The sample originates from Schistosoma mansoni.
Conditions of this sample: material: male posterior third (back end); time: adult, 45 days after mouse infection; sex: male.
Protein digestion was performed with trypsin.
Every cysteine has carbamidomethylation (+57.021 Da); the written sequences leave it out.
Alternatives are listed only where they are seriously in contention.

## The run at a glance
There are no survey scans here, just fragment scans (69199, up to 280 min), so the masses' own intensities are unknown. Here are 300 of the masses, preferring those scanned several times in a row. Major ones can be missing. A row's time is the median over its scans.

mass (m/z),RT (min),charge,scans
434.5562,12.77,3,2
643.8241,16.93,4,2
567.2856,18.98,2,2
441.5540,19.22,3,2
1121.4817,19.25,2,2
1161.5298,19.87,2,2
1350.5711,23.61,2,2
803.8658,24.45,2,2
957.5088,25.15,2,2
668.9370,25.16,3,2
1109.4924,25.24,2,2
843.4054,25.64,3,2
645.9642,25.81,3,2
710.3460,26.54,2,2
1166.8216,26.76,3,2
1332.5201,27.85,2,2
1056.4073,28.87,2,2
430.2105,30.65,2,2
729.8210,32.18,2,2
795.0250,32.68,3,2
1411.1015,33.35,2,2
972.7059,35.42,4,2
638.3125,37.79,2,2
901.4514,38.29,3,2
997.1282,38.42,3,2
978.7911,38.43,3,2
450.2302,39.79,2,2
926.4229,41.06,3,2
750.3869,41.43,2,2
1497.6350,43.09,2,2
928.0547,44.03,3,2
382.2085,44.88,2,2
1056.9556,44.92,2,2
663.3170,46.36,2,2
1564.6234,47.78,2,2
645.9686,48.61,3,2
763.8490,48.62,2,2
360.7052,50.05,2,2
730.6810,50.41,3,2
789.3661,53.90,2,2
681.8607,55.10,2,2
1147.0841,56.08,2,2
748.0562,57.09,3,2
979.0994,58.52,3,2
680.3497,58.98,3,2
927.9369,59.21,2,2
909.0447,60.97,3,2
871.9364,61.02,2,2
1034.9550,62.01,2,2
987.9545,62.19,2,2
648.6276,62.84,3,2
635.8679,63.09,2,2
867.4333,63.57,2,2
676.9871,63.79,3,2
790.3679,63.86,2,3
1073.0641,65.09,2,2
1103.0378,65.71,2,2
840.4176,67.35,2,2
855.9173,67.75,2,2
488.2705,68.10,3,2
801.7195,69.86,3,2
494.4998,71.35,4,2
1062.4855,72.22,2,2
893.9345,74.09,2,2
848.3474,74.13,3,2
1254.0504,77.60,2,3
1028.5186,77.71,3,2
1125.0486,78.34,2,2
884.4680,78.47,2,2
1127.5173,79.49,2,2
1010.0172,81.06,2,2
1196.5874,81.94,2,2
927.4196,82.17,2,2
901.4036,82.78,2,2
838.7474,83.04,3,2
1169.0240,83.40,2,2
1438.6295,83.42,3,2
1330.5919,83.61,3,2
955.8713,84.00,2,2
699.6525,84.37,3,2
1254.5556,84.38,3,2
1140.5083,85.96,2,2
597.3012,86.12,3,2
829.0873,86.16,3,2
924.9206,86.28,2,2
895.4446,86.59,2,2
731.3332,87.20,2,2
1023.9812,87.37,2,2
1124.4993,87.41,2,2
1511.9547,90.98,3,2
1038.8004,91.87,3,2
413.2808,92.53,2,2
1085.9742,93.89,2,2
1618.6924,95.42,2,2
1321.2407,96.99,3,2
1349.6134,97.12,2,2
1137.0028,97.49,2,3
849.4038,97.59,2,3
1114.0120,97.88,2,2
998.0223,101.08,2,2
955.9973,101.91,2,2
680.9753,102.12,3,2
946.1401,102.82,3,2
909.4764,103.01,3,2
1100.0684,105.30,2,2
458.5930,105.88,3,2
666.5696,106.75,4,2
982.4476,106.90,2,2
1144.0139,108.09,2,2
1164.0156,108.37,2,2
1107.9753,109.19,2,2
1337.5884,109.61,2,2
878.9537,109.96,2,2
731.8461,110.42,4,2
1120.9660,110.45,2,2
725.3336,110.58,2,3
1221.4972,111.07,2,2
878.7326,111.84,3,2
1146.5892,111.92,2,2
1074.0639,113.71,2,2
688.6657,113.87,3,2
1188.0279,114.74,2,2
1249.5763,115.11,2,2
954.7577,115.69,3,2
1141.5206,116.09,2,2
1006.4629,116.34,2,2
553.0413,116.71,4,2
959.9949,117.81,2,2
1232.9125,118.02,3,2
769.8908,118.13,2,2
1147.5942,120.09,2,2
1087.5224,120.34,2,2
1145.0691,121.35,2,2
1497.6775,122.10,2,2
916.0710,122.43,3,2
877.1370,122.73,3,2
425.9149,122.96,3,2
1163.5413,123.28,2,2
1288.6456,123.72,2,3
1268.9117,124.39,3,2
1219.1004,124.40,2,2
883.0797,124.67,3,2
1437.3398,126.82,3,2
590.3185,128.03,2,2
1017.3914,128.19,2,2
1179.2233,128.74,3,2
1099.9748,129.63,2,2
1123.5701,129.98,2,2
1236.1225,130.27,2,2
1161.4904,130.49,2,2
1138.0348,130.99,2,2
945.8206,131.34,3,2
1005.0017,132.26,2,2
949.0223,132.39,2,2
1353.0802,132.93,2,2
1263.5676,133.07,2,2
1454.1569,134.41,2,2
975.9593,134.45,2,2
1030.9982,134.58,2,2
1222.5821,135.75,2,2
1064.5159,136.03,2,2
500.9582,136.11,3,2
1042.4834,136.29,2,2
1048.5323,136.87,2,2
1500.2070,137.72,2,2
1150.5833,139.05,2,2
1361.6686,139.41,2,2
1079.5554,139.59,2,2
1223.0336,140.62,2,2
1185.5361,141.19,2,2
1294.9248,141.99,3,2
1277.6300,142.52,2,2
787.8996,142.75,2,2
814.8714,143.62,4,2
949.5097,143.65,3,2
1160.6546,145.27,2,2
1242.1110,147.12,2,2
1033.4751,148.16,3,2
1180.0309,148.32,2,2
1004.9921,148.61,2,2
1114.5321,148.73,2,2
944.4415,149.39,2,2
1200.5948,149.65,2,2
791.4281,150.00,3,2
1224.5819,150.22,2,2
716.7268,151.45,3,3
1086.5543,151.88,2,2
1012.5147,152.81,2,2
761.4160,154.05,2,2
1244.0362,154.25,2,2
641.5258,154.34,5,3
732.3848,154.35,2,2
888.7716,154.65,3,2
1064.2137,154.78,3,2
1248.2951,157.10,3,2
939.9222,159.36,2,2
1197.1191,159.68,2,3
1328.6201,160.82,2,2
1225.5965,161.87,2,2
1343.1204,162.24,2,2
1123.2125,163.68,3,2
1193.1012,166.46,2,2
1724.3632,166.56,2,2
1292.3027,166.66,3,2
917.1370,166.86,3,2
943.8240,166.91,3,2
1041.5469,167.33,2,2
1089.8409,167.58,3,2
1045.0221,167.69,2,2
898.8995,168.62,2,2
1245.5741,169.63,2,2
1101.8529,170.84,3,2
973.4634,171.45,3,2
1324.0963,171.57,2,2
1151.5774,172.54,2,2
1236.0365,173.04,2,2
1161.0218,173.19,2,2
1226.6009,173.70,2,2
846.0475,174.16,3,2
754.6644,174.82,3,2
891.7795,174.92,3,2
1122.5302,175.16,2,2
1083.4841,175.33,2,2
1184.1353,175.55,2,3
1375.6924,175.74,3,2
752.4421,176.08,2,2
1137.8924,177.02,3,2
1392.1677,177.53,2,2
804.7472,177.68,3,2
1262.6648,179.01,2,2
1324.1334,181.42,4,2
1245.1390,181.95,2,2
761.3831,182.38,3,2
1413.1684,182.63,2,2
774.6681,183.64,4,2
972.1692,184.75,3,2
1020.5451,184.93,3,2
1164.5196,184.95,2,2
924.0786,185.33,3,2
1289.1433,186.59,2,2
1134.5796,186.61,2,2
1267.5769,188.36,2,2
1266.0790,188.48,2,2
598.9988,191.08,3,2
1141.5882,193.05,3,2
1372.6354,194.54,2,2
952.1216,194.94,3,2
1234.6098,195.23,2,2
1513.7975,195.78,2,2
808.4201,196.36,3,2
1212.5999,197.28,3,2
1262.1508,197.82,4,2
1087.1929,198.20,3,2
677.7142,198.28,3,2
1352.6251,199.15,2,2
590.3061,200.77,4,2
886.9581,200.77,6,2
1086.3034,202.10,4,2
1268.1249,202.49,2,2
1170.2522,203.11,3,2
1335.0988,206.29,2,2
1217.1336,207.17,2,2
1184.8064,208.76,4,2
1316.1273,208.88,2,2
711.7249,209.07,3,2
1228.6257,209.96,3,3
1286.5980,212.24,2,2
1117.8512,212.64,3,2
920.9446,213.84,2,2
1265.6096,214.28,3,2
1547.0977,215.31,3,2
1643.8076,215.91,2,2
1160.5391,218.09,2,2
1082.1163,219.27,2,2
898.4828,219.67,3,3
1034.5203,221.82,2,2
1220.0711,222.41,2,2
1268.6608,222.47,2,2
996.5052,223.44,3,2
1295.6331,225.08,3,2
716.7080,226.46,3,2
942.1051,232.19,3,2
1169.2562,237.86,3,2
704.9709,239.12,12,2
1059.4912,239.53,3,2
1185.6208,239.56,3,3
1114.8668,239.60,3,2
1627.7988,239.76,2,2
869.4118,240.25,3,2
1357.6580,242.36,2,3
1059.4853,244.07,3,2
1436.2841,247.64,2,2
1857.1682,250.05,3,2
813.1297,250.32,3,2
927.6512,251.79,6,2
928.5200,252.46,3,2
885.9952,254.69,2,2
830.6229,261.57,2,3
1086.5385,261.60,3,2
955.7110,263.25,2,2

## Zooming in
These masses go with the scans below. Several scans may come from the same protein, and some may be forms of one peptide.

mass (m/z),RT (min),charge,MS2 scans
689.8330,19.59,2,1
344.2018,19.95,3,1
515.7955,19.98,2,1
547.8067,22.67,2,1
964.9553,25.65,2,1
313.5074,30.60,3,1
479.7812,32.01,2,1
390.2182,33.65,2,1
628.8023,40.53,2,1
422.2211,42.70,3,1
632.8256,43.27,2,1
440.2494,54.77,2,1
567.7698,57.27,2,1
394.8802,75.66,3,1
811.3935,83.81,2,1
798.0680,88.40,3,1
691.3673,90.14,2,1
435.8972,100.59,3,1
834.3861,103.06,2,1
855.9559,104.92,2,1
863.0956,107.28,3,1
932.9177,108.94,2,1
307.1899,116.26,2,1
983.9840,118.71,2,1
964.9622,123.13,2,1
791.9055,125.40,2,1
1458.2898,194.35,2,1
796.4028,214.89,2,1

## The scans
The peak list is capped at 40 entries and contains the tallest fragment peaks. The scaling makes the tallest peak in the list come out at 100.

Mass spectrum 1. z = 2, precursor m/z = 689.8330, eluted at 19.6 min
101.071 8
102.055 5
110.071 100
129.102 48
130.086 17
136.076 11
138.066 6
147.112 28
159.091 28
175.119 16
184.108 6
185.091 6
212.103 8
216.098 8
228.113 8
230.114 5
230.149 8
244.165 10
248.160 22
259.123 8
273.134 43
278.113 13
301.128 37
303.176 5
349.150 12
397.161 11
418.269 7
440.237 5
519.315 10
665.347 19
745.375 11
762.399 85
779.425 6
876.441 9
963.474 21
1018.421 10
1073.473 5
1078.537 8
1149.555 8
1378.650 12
Suggested sequence: HYNTNTETGLTK (prob. 0.99)
From: Calcium-transporting ATPase (SMA1, Q27779)
Fragment assignments:
* 102.055 = imm(E)
* 110.071 = imm(H)
* 129.102 = y1-H2O+
* 130.086 = y1-NH3+
* 136.076 = imm(Y)
* 147.112 = y1+
* 216.098 = internal NT
* 230.149 = y2-H2O+
* 248.160 = y2+
* 273.134 = a2+
* 278.113 = internal YN
* 301.128 = b2+
* 397.161 = b3-H2O+
* 418.269 = y4+
* 519.315 = y5+
* 1018.421 = b9+
* 1078.537 = y10+
* 1378.650 = prec+

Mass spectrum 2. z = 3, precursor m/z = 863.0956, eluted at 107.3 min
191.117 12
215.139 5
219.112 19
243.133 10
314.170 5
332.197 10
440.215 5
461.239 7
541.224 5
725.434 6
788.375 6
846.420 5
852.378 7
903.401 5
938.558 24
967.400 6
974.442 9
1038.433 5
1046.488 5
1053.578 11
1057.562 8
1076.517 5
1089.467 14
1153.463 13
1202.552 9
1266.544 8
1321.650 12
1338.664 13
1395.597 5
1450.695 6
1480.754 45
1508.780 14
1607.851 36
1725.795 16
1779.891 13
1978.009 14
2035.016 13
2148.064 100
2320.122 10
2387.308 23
Suggested sequence: GPIGDP[Oxidation]GPTGDVGLP[Oxidation]GDDGRP[Oxidation]GLLGPR (prob. 0.35)
From: Collagen IV NC1 domain-containing protein (A0A5K4F2I7), if the peptide is right
Fragment assignments:
* 440.215 = b5+
* 541.224 = internal P[Oxidation]GPTGD
* 725.434 = y7+
* 938.558 = y9+
* 1053.578 = y10+
* 1321.650 = y13-NH3+
* 1338.664 = y13+
* 1508.780 = y15+
* 1607.851 = y16+
* 1779.891 = y18+
* 1978.009 = y20+
* 2035.016 = y21+
* 2148.064 = y22+
* 2320.122 = y24+

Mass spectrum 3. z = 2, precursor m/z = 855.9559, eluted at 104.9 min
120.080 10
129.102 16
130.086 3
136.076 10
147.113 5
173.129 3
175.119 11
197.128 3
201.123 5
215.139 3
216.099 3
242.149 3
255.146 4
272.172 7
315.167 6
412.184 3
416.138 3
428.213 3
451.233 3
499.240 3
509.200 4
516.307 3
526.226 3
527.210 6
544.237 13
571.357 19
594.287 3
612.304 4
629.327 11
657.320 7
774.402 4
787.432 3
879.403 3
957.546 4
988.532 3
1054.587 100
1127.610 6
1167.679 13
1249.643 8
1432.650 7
Suggested sequence: KGENDIPGLTDVSIPR (prob. 0.99)
From: 40S ribosomal protein S6 (G4LXT2)
Fragment assignments:
* 173.129 = internal SI-CO
* 175.119 = y1+
* 197.128 = internal LT-H2O
* 201.123 = internal SI
* 215.139 = internal LT
* 255.146 = y2-NH3+
* 272.172 = y2+
* 315.167 = b3+
* 412.184 = b4-NH3+
* 526.226 = b5-H2O+
* 527.210 = b5-NH3+
* 544.237 = b5+
* 571.357 = y5+
* 629.327 = a6+
* 657.320 = b6+
* 787.432 = y7+
* 957.546 = y9+
* 1054.587 = y10+
* 1167.679 = y11+

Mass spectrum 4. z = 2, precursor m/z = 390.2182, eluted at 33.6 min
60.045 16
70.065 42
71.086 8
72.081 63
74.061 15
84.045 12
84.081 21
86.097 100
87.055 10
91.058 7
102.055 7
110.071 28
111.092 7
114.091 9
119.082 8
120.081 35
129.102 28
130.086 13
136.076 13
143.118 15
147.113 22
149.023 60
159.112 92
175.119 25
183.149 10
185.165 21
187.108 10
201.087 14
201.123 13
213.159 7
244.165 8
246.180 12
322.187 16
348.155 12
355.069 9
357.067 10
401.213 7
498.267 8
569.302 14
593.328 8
Suggested sequence: SVEAFVK (prob. 0.80)
From: Putative thioredoxin-like protein (A0A3Q0KNS8), if the peptide is right
Fragment assignments:
* 60.045 = a1+
* 72.081 = imm(V)
* 84.045 = imm(E-H2O)
* 84.081 = imm(K-NH3)
* 102.055 = imm(E)
* 120.081 = imm(F)
* 129.102 = y1-H2O+
* 130.086 = y1-NH3+
* 147.113 = y1+
* 159.112 = a2+
* 187.108 = b2+
* 246.180 = y2+
* 348.155 = internal EAF
* 593.328 = y5+

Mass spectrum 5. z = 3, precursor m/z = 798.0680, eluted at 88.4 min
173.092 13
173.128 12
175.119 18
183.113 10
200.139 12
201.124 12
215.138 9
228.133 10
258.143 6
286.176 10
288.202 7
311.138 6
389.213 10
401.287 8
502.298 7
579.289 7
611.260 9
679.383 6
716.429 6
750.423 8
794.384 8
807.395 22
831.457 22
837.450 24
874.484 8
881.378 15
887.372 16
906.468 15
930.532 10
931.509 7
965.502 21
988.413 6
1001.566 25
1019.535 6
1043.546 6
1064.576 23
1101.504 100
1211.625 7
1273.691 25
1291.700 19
Suggested sequence: SLIDTKPNVLSENVSSSTENEK isolated at M+1 (prob. 0.55)
From: Host cell factor (DHcf) (A0A3Q0KJ30), if the peptide is right
Fragment assignments:
* 173.128 = a2+
* 183.113 = b2-H2O+
* 201.124 = b2+
* 258.143 = y2-H2O+
* 881.378 = y8+

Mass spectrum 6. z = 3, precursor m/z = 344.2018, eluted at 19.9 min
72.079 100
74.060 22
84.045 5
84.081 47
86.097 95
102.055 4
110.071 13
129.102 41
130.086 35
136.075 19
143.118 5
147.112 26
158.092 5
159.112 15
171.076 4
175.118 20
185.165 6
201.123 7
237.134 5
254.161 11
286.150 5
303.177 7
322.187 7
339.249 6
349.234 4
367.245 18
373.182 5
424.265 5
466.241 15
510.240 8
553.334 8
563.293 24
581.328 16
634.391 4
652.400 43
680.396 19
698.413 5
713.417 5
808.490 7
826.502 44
Suggested sequence: RPIWSMIK (prob. 0.95)
From: Putative monocarboxylate transporter (A0A3Q0KRH5)
Fragment assignments:
* 74.060 = y1++
* 84.081 = imm(K-NH3)
* 86.097 = imm(L/I)
* 129.102 = y1-H2O+
* 130.086 = y1-NH3+
* 147.112 = y1+
* 175.118 = b3-H2O++
* 237.134 = b2-NH3+
* 254.161 = b2+
* 339.249 = a3+
* 349.234 = b3-H2O+
* 367.245 = b3+

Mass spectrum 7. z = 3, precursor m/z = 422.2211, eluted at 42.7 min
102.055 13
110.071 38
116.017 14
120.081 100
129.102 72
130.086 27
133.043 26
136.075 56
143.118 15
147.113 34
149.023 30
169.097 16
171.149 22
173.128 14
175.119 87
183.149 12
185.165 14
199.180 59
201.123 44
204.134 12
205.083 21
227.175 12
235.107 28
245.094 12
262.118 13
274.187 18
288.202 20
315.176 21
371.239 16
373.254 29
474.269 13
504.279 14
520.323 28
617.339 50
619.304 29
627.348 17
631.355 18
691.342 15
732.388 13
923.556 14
Suggested sequence: KDNVCQFVVR (prob. 0.90)
From: 40S ribosomal protein S6 (G4LXT2)
Fragment assignments:
* 120.081 = imm(F)
* 133.043 = imm(C(cam))
* 175.119 = y1+
* 274.187 = y2+
* 373.254 = y3+
* 474.269 = internal QFVV
* 520.323 = y4+
* 631.355 = y5-NH3+

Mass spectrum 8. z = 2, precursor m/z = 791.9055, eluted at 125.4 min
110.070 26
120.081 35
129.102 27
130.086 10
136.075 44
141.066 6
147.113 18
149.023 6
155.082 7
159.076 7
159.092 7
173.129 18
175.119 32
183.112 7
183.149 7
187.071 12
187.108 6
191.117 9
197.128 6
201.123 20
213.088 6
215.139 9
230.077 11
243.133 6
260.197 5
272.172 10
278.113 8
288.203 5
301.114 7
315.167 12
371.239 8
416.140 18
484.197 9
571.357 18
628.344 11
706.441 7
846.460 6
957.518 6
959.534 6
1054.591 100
Against scan 3, the neutral mass is about 128.10 Da lighter. Recurring here: that scan's y1+, y2+, y5+ and y10+. Moved by the same mass: that scan's b3+ to 187.071 (b2+ here), b5+ to 416.140 (b4+ here).
Suggested sequence: GENDIPGLTDVSIPR (prob. 0.99)
From: 40S ribosomal protein S6 (G4LXT2)
Fragment assignments:
* 159.076 = a2+
* 175.119 = y1+
* 187.071 = b2+
* 272.172 = y2+
* 301.114 = b3+
* 416.140 = b4+
* 571.357 = y5+
* 1054.591 = y10+

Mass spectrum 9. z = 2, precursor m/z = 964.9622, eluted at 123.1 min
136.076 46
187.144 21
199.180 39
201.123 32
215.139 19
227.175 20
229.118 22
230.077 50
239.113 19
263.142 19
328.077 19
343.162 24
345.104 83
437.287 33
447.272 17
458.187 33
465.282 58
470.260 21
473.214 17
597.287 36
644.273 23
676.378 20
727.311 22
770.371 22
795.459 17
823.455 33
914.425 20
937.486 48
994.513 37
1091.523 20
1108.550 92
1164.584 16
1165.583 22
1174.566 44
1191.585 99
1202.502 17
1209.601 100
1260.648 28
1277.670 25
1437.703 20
Suggested sequence: NIDHTTHNTTYNQIEK (prob. 0.60)
From: Synaptotagmin, putative (A0A3Q0KHB1), if the peptide is right
Fragment assignments:
* 136.076 = imm(Y)
* 343.162 = b3+

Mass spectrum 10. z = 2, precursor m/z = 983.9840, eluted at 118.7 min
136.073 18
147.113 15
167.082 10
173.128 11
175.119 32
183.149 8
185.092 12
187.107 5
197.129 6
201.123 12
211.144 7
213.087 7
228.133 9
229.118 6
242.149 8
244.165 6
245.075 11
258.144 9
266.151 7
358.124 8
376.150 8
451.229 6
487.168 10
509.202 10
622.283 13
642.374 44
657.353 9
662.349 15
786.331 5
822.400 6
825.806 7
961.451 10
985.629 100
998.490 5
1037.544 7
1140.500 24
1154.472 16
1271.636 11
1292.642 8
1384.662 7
Suggested sequence: SLPSVETLGCTTVICSDK (prob. 0.90)
From: Calcium-transporting ATPase (SMA1, Q27779)
Fragment assignments:
* 147.113 = y1+
* 173.128 = a2+
* 201.123 = b2+
* 509.202 = y4+
* 622.283 = y5+
* 822.400 = y7+
* 1140.500 = y10+

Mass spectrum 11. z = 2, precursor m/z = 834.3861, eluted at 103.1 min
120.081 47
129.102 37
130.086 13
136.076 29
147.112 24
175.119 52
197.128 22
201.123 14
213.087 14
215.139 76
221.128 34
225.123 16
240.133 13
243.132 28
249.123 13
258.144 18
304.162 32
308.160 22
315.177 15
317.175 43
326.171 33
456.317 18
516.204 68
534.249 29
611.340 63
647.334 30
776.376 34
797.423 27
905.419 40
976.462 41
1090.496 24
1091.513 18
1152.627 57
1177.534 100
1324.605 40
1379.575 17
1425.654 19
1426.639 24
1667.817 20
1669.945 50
Suggested sequence: EITFSNAEEITEER (prob. 0.90)
From: Putative thioredoxin-like protein (A0A3Q0KNS8)
Fragment assignments:
* 120.081 = imm(F)
* 175.119 = y1+
* 215.139 = a2+
* 221.128 = internal TF-CO
* 225.123 = b2-H2O+
* 243.132 = b2+
* 249.123 = internal TF
* 304.162 = y2+
* 326.171 = b3-H2O+
* 534.249 = y4+
* 647.334 = y5+
* 776.376 = y6+
* 905.419 = y7+
* 976.462 = y8+
* 1090.496 = y9+
* 1177.534 = y10+
* 1324.605 = y11+
* 1425.654 = y12+

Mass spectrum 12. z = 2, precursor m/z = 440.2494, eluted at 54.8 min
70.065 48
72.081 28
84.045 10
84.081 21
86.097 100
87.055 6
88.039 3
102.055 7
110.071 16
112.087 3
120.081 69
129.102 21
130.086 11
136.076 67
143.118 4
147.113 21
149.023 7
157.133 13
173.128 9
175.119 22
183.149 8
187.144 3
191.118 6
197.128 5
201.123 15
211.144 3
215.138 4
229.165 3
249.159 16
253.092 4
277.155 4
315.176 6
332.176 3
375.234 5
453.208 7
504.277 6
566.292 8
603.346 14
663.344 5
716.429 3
Suggested sequence: YLVESIR (prob. 0.99)
From: 2-methoxy-6-polyprenyl-1,4-benzoquinol methylase, mitochondrial (A0A3Q0KD80)
Fragment assignments:
* 72.081 = imm(V)
* 84.045 = imm(E-H2O)
* 86.097 = imm(L/I)
* 102.055 = imm(E)
* 112.087 = imm(R-NH3)
* 136.076 = imm(Y)
* 173.128 = internal SI-CO
* 175.119 = y1+
* 201.123 = internal SI
* 249.159 = a2+
* 277.155 = b2+
* 375.234 = y3+
* 504.277 = y4+
* 603.346 = y5+
* 716.429 = y6+

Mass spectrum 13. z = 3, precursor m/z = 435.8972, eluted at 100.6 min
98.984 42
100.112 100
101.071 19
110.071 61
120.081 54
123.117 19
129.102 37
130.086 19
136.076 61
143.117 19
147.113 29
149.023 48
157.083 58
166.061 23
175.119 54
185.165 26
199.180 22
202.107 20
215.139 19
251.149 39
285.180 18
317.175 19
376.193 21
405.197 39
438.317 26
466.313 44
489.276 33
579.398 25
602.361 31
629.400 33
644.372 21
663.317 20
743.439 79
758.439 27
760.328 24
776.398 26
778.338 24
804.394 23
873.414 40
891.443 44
Suggested sequence: IHVMWHSIVPS (prob. 0.35)
From: Synaptotagmin, putative (A0A3Q0KHB1), if the peptide is right
Fragment assignments:
* 110.071 = imm(H)
* 251.149 = b2+
* 776.398 = a6+
* 804.394 = b6+
* 873.414 = b7-H2O+
* 891.443 = b7+

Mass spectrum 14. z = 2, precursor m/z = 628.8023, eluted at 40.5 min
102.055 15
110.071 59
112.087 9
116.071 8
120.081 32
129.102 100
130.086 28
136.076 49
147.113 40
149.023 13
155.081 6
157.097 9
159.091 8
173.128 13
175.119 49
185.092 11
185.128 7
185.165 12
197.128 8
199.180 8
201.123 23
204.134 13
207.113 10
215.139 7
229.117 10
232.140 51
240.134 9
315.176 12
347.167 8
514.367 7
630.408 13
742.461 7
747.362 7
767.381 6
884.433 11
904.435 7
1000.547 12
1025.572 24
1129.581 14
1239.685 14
Suggested sequence: unassigned

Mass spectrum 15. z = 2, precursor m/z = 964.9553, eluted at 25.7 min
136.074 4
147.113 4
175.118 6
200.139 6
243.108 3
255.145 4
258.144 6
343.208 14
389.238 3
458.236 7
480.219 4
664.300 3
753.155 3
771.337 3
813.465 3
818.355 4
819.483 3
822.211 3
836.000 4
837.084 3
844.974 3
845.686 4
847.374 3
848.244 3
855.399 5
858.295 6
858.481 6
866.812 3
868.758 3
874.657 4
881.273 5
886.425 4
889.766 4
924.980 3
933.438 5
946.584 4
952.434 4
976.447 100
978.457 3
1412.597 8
Suggested sequence: NIDHTTHNTTYNQIEK (prob. 0.90)
From: Synaptotagmin, putative (A0A3Q0KHB1)
Fragment assignments:
* 136.074 = imm(Y)
* 147.113 = y1+
* 200.139 = a2+
* 258.144 = y2-H2O+
* 389.238 = y3+
* 480.219 = b4+
* 664.300 = b6-H2O+
* 1412.597 = b12+

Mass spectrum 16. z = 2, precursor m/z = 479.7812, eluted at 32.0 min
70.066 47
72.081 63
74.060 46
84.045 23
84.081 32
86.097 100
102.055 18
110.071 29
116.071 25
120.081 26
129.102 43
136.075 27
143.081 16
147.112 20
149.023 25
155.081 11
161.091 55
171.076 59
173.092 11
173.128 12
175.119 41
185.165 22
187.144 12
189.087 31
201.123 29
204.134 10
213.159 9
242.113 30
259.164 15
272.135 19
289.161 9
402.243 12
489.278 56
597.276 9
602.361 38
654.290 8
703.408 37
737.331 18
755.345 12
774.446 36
Suggested sequence: VIVITGDNK (prob. 0.50)
From: Calcium-transporting ATPase (SMA1, Q27779), if the peptide is right
Fragment assignments:
* 72.081 = imm(V)
* 74.060 = imm(T)
* 84.081 = imm(K-NH3)
* 86.097 = imm(L/I)
* 129.102 = y1-H2O+
* 147.112 = y1+
* 185.165 = a2+
* 213.159 = b2+

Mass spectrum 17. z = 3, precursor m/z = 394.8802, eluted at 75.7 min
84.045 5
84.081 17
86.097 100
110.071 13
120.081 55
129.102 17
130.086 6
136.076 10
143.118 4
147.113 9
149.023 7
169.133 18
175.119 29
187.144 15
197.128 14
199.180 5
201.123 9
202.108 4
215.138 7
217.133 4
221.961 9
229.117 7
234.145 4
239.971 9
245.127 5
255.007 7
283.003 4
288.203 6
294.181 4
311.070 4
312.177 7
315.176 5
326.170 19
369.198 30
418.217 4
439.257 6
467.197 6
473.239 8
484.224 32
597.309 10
Suggested sequence: FPVEIIN[Deamidated]GHR (prob. 0.99)
From: Putative thioredoxin-like protein (A0A3Q0KNS8)
Fragment assignments:
* 84.045 = imm(E-H2O)
* 86.097 = imm(L/I)
* 110.071 = imm(H)
* 120.081 = imm(F)
* 169.133 = internal PV-CO
* 175.119 = y1+
* 197.128 = internal PV
* 201.123 = internal VE-CO
* 217.133 = a2+
* 229.117 = internal VE
* 245.127 = b2+
* 312.177 = y2+
* 326.170 = internal PVE
* 369.198 = y3+
* 439.257 = internal PVEI
* 467.197 = y4-NH3+
* 473.239 = b4+
* 484.224 = y4+
* 597.309 = y5+

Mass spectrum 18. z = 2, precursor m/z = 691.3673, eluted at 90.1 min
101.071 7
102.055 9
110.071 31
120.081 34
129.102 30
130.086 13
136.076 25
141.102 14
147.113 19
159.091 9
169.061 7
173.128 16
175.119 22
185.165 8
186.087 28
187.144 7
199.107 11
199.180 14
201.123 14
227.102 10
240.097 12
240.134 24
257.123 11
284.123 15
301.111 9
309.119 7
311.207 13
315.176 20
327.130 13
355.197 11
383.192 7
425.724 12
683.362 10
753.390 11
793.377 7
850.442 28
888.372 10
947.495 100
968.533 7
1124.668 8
Suggested sequence: NADLTAIHNWVK (prob. 0.90)
From: Putative thioredoxin-like protein (A0A3Q0KNS8)
Fragment assignments:
* 110.071 = imm(H)
* 129.102 = y1-H2O+
* 130.086 = y1-NH3+
* 147.113 = y1+
* 159.091 = imm(W)
* 169.061 = b2-NH3+
* 186.087 = b2+
* 301.111 = b3+
* 683.362 = y5+
* 968.533 = y8+

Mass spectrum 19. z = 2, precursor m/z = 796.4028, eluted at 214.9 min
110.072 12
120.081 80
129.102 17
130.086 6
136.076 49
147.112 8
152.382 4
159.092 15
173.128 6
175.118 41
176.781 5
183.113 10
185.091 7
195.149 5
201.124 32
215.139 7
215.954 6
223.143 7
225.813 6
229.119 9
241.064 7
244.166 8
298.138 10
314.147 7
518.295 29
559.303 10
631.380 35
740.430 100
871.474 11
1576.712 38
Suggested sequence: no peptide assigned

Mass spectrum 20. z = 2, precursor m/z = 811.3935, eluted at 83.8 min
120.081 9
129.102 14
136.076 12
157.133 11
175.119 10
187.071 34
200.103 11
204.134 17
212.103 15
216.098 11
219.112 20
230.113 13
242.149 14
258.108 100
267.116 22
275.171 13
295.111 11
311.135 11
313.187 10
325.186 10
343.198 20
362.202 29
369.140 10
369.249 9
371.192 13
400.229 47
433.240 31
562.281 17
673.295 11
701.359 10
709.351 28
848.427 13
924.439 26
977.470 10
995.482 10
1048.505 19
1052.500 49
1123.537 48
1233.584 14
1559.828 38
Suggested sequence: ADALQAGASQFEASAGK (prob. 0.99)
From: Synaptobrevin, putative/Pfam:PF00957 (A0A3Q0KKK3)
Fragment assignments:
* 120.081 = imm(F)
* 129.102 = y1-H2O+
* 187.071 = b2+
* 200.103 = internal QA
* 204.134 = y2+
* 216.098 = internal SQ
* 230.113 = a3+
* 242.149 = internal LQ
* 258.108 = b3+
* 275.171 = y3+
* 313.187 = internal ALQ
* 343.198 = a4+
* 362.202 = y4+
* 371.192 = b4+
* 433.240 = y5+
* 562.281 = y6+
* 709.351 = y7+
* 924.439 = y9+
* 977.470 = y10-H2O+
* 995.482 = y10+
* 1052.500 = y11+
* 1123.537 = y12+
* 1233.584 = y13-H2O+

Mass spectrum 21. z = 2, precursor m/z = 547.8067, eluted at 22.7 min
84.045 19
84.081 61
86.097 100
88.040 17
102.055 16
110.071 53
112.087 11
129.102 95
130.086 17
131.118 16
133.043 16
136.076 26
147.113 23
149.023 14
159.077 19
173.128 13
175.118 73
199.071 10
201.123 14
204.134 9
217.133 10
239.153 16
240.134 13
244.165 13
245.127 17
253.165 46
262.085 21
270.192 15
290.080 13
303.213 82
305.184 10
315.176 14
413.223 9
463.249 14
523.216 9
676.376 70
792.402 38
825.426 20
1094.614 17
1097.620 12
Suggested sequence: LRPFYDKR (prob. 0.90)
From: 40S ribosomal protein S6 (G4LXT2)
Fragment assignments:
* 84.081 = imm(K-NH3)
* 86.097 = imm(L/I)
* 88.040 = imm(D)
* 112.087 = imm(R-NH3)
* 136.076 = imm(Y)
* 175.118 = y1+
* 253.165 = b2-NH3+
* 270.192 = b2+
* 303.213 = y2+
* 523.216 = internal PFYD
* 792.402 = b6+
* 825.426 = y6+
* 1094.614 = prec+

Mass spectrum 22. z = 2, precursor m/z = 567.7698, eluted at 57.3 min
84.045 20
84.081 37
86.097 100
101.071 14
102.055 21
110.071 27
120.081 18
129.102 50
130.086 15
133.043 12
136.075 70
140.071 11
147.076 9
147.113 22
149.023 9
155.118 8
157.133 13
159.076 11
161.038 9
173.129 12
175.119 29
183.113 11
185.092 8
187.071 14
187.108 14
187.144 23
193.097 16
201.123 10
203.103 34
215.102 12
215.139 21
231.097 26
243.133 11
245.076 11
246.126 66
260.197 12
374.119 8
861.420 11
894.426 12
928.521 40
Suggested sequence: CIEVDEELK (prob. 0.90)
From: 40S ribosomal protein S6 (G4LXT2)
Fragment assignments:
* 84.045 = imm(E-H2O)
* 84.081 = imm(K-NH3)
* 86.097 = imm(L/I)
* 102.055 = imm(E)
* 129.102 = y1-H2O+
* 130.086 = y1-NH3+
* 133.043 = a1+
* 147.113 = y1+
* 246.126 = a2+
* 260.197 = y2+
* 374.119 = internal DEE
* 861.420 = y7+

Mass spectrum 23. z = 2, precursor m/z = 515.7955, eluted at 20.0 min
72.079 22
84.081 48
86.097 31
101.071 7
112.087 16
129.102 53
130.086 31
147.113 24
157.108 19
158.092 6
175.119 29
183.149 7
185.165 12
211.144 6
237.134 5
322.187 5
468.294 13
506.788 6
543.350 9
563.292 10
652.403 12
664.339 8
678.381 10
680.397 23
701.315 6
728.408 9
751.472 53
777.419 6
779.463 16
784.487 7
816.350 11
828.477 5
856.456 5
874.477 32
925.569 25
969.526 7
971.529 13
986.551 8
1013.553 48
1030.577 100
Suggested sequence: RPIWSMIK (prob. 0.99)
From: Putative monocarboxylate transporter (A0A3Q0KRH5)
Fragment assignments:
* 84.081 = imm(K-NH3)
* 86.097 = imm(L/I)
* 112.087 = imm(R-NH3)
* 129.102 = y1-H2O+
* 130.086 = y1-NH3+
* 147.113 = y1+
* 237.134 = b2-NH3+
* 506.788 = prec-H2O++
* 664.339 = y5+
* 777.419 = y6+
* 874.477 = y7+

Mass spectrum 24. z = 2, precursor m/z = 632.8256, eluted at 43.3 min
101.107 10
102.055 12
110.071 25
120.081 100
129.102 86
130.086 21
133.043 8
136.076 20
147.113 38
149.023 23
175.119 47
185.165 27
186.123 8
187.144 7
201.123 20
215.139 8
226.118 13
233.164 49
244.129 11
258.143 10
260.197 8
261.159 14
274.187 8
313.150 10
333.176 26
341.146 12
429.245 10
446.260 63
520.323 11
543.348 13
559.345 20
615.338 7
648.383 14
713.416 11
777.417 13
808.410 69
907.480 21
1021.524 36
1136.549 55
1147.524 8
Same neutral mass as scan 7, in a different charge state. The peaks in common include that scan's y1+, y2+ and y4+.
Suggested sequence: KDNVCQFVVR (prob. 0.99)
From: 40S ribosomal protein S6 (G4LXT2)
Fragment assignments:
* 101.107 = a1+
* 120.081 = imm(F)
* 133.043 = imm(C(cam))
* 175.119 = y1+
* 226.118 = b2-H2O+
* 244.129 = b2+
* 274.187 = y2+
* 341.146 = b3-NH3+
* 520.323 = y4+
* 648.383 = y5+
* 808.410 = y6+
* 907.480 = y7+
* 1021.524 = y8+
* 1136.549 = y9+

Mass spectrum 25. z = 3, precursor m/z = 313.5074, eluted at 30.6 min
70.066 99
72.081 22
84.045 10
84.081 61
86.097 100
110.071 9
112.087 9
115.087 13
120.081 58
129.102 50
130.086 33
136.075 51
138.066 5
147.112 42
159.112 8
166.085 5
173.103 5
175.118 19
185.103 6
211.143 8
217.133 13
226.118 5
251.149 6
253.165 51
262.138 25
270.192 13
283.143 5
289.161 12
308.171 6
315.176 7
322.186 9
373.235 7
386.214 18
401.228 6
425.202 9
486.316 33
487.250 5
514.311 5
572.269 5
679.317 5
Suggested sequence: LRPFYDK (prob. 0.99)
From: 40S ribosomal protein S6 (G4LXT2)
Fragment assignments:
* 70.066 = imm(P)
* 84.081 = imm(K-NH3)
* 86.097 = imm(L/I)
* 112.087 = imm(R-NH3)
* 120.081 = imm(F)
* 129.102 = y1-H2O+
* 130.086 = y1-NH3+
* 136.075 = imm(Y)
* 147.112 = y1+
* 175.118 = b3-H2O++
* 253.165 = b2-NH3+
* 262.138 = y2+
* 270.192 = b2+
* 401.228 = internal RPF
* 425.202 = y3+
* 486.316 = a4+
* 514.311 = b4+
* 572.269 = y4+

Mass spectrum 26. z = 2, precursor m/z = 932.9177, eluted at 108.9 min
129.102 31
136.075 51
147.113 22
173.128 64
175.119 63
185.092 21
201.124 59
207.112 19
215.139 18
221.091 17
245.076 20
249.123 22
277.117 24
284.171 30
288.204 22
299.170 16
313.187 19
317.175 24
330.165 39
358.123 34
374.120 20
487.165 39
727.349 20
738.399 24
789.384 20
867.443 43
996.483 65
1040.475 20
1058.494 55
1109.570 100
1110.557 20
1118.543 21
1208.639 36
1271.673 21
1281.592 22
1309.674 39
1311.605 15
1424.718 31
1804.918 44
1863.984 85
Suggested sequence: YGSFEYSLEYNIDHK (prob. 0.90)
From: Synaptotagmin, putative (A0A3Q0KHB1)
Fragment assignments:
* 129.102 = y1-H2O+
* 136.075 = imm(Y)
* 147.113 = y1+
* 221.091 = b2+
* 284.171 = y2+
* 789.384 = y6+
* 1118.543 = y9+
* 1281.592 = y10+

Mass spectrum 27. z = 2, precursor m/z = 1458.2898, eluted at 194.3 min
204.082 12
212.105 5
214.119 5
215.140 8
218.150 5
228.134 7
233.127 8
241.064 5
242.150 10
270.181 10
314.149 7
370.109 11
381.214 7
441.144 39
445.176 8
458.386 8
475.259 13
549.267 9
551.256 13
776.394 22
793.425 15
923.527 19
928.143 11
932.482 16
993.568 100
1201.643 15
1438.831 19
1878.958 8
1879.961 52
Suggested sequence: IGVLQANNLIGPISSDTLDPYSTITLAK isolated at M+1 (prob. 0.60)
From: Synaptotagmin, putative (A0A3Q0KHB1), if the peptide is right
Fragment assignments:
* 218.150 = y2+
* 270.181 = b3+
* 314.149 = internal QAN
* 793.425 = b8-NH3+
* 923.527 = b9+
* 993.568 = y9+
* 1878.958 = y18+
* 1879.961 = y18+ iso1

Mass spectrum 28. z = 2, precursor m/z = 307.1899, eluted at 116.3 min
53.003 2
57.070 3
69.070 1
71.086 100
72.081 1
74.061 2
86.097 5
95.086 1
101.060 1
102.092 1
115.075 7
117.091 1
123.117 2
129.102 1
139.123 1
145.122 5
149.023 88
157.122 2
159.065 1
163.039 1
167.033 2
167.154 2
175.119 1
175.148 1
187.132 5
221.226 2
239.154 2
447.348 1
Suggested sequence: not identified

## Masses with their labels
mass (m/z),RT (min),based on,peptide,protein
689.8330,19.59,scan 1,HYNTNTETGLTK,SMA1
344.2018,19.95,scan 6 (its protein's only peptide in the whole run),RPIWSMIK,Putative monocarboxylate transporter (A0A3Q0KRH5) (rests on one peptide)
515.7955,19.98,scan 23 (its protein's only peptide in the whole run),RPIWSMIK,Putative monocarboxylate transporter (A0A3Q0KRH5) (rests on one peptide)
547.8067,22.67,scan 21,LRPFYDKR,40S ribosomal protein S6 (G4LXT2)
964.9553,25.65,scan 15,NIDHTTHNTTYNQIEK,"Synaptotagmin, putative (A0A3Q0KHB1)"
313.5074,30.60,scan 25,LRPFYDK,40S ribosomal protein S6 (G4LXT2)
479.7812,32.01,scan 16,VIVITGDNK (uncertain),"SMA1, if the peptide is right"
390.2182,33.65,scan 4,SVEAFVK (uncertain),"Putative thioredoxin-like protein (A0A3Q0KNS8), if the peptide is right"
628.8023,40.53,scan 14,unknown,-
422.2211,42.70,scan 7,KDNVCQFVVR,40S ribosomal protein S6 (G4LXT2)
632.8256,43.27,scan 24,KDNVCQFVVR,40S ribosomal protein S6 (G4LXT2)
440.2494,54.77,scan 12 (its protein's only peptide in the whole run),YLVESIR,"2-methoxy-6-polyprenyl-1,4-benzoquinol methylase, mitochondrial (A0A3Q0KD80) (rests on one peptide)"
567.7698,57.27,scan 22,CIEVDEELK,40S ribosomal protein S6 (G4LXT2)
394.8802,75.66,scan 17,FPVEIIN[Deamidated]GHR,Putative thioredoxin-like protein (A0A3Q0KNS8)
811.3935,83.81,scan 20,ADALQAGASQFEASAGK,"Synaptobrevin, putative/Pfam:PF00957 (A0A3Q0KKK3)"
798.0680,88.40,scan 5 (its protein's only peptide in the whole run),SLIDTKPNVLSENVSSSTENEK isolated at M+1 (uncertain),"Host cell factor (DHcf) (A0A3Q0KJ30), if the peptide is right (rests on one peptide)"
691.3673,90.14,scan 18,NADLTAIHNWVK,Putative thioredoxin-like protein (A0A3Q0KNS8)
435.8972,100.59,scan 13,IHVMWHSIVPS (only a guess),"Synaptotagmin, putative (A0A3Q0KHB1), if the peptide is right"
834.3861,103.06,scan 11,EITFSNAEEITEER,Putative thioredoxin-like protein (A0A3Q0KNS8)
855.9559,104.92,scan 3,KGENDIPGLTDVSIPR,40S ribosomal protein S6 (G4LXT2)
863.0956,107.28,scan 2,GPIGDP[Oxidation]GPTGDVGLP[Oxidation]GDDGRP[Oxidation]GLLGPR (only a guess),"Collagen IV NC1 domain-containing protein (A0A5K4F2I7), if the peptide is right"
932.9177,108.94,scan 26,YGSFEYSLEYNIDHK,"Synaptotagmin, putative (A0A3Q0KHB1)"
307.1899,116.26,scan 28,unknown,-
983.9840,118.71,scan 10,SLPSVETLGCTTVICSDK,SMA1
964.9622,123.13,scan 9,NIDHTTHNTTYNQIEK (uncertain),"Synaptotagmin, putative (A0A3Q0KHB1), if the peptide is right"
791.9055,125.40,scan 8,GENDIPGLTDVSIPR,40S ribosomal protein S6 (G4LXT2)
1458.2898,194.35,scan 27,IGVLQANNLIGPISSDTLDPYSTITLAK isolated at M+1 (uncertain),"Synaptotagmin, putative (A0A3Q0KHB1), if the peptide is right"
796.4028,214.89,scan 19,unknown,-

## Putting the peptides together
- Scans 1 and 10: 2 peptides of Calcium-transporting ATPase (SMA1, Q27779). These scans cover residues 16-27 and 336-353 of its 1022 residues. Scan 16 may belong here too.
- Scans 3, 7, 8, 21, 22, 24 and 25: 6 peptides of 40S ribosomal protein S6 (G4LXT2). These scans cover residues 15-31, 116-131 and 150-159 of its 248 residues.
- Scans 11, 17 and 18: 3 peptides of Putative thioredoxin-like protein (A0A3Q0KNS8). These scans cover residues 134-143, 222-233 and 242-255 of its 404 residues. Scan 4 may belong here too.
- Scans 15 and 26: 2 peptides of Synaptotagmin, putative (A0A3Q0KHB1). These scans cover residues 109-123 and 332-347 of its 404 residues. Scans 9, 13 and 27 may belong here too.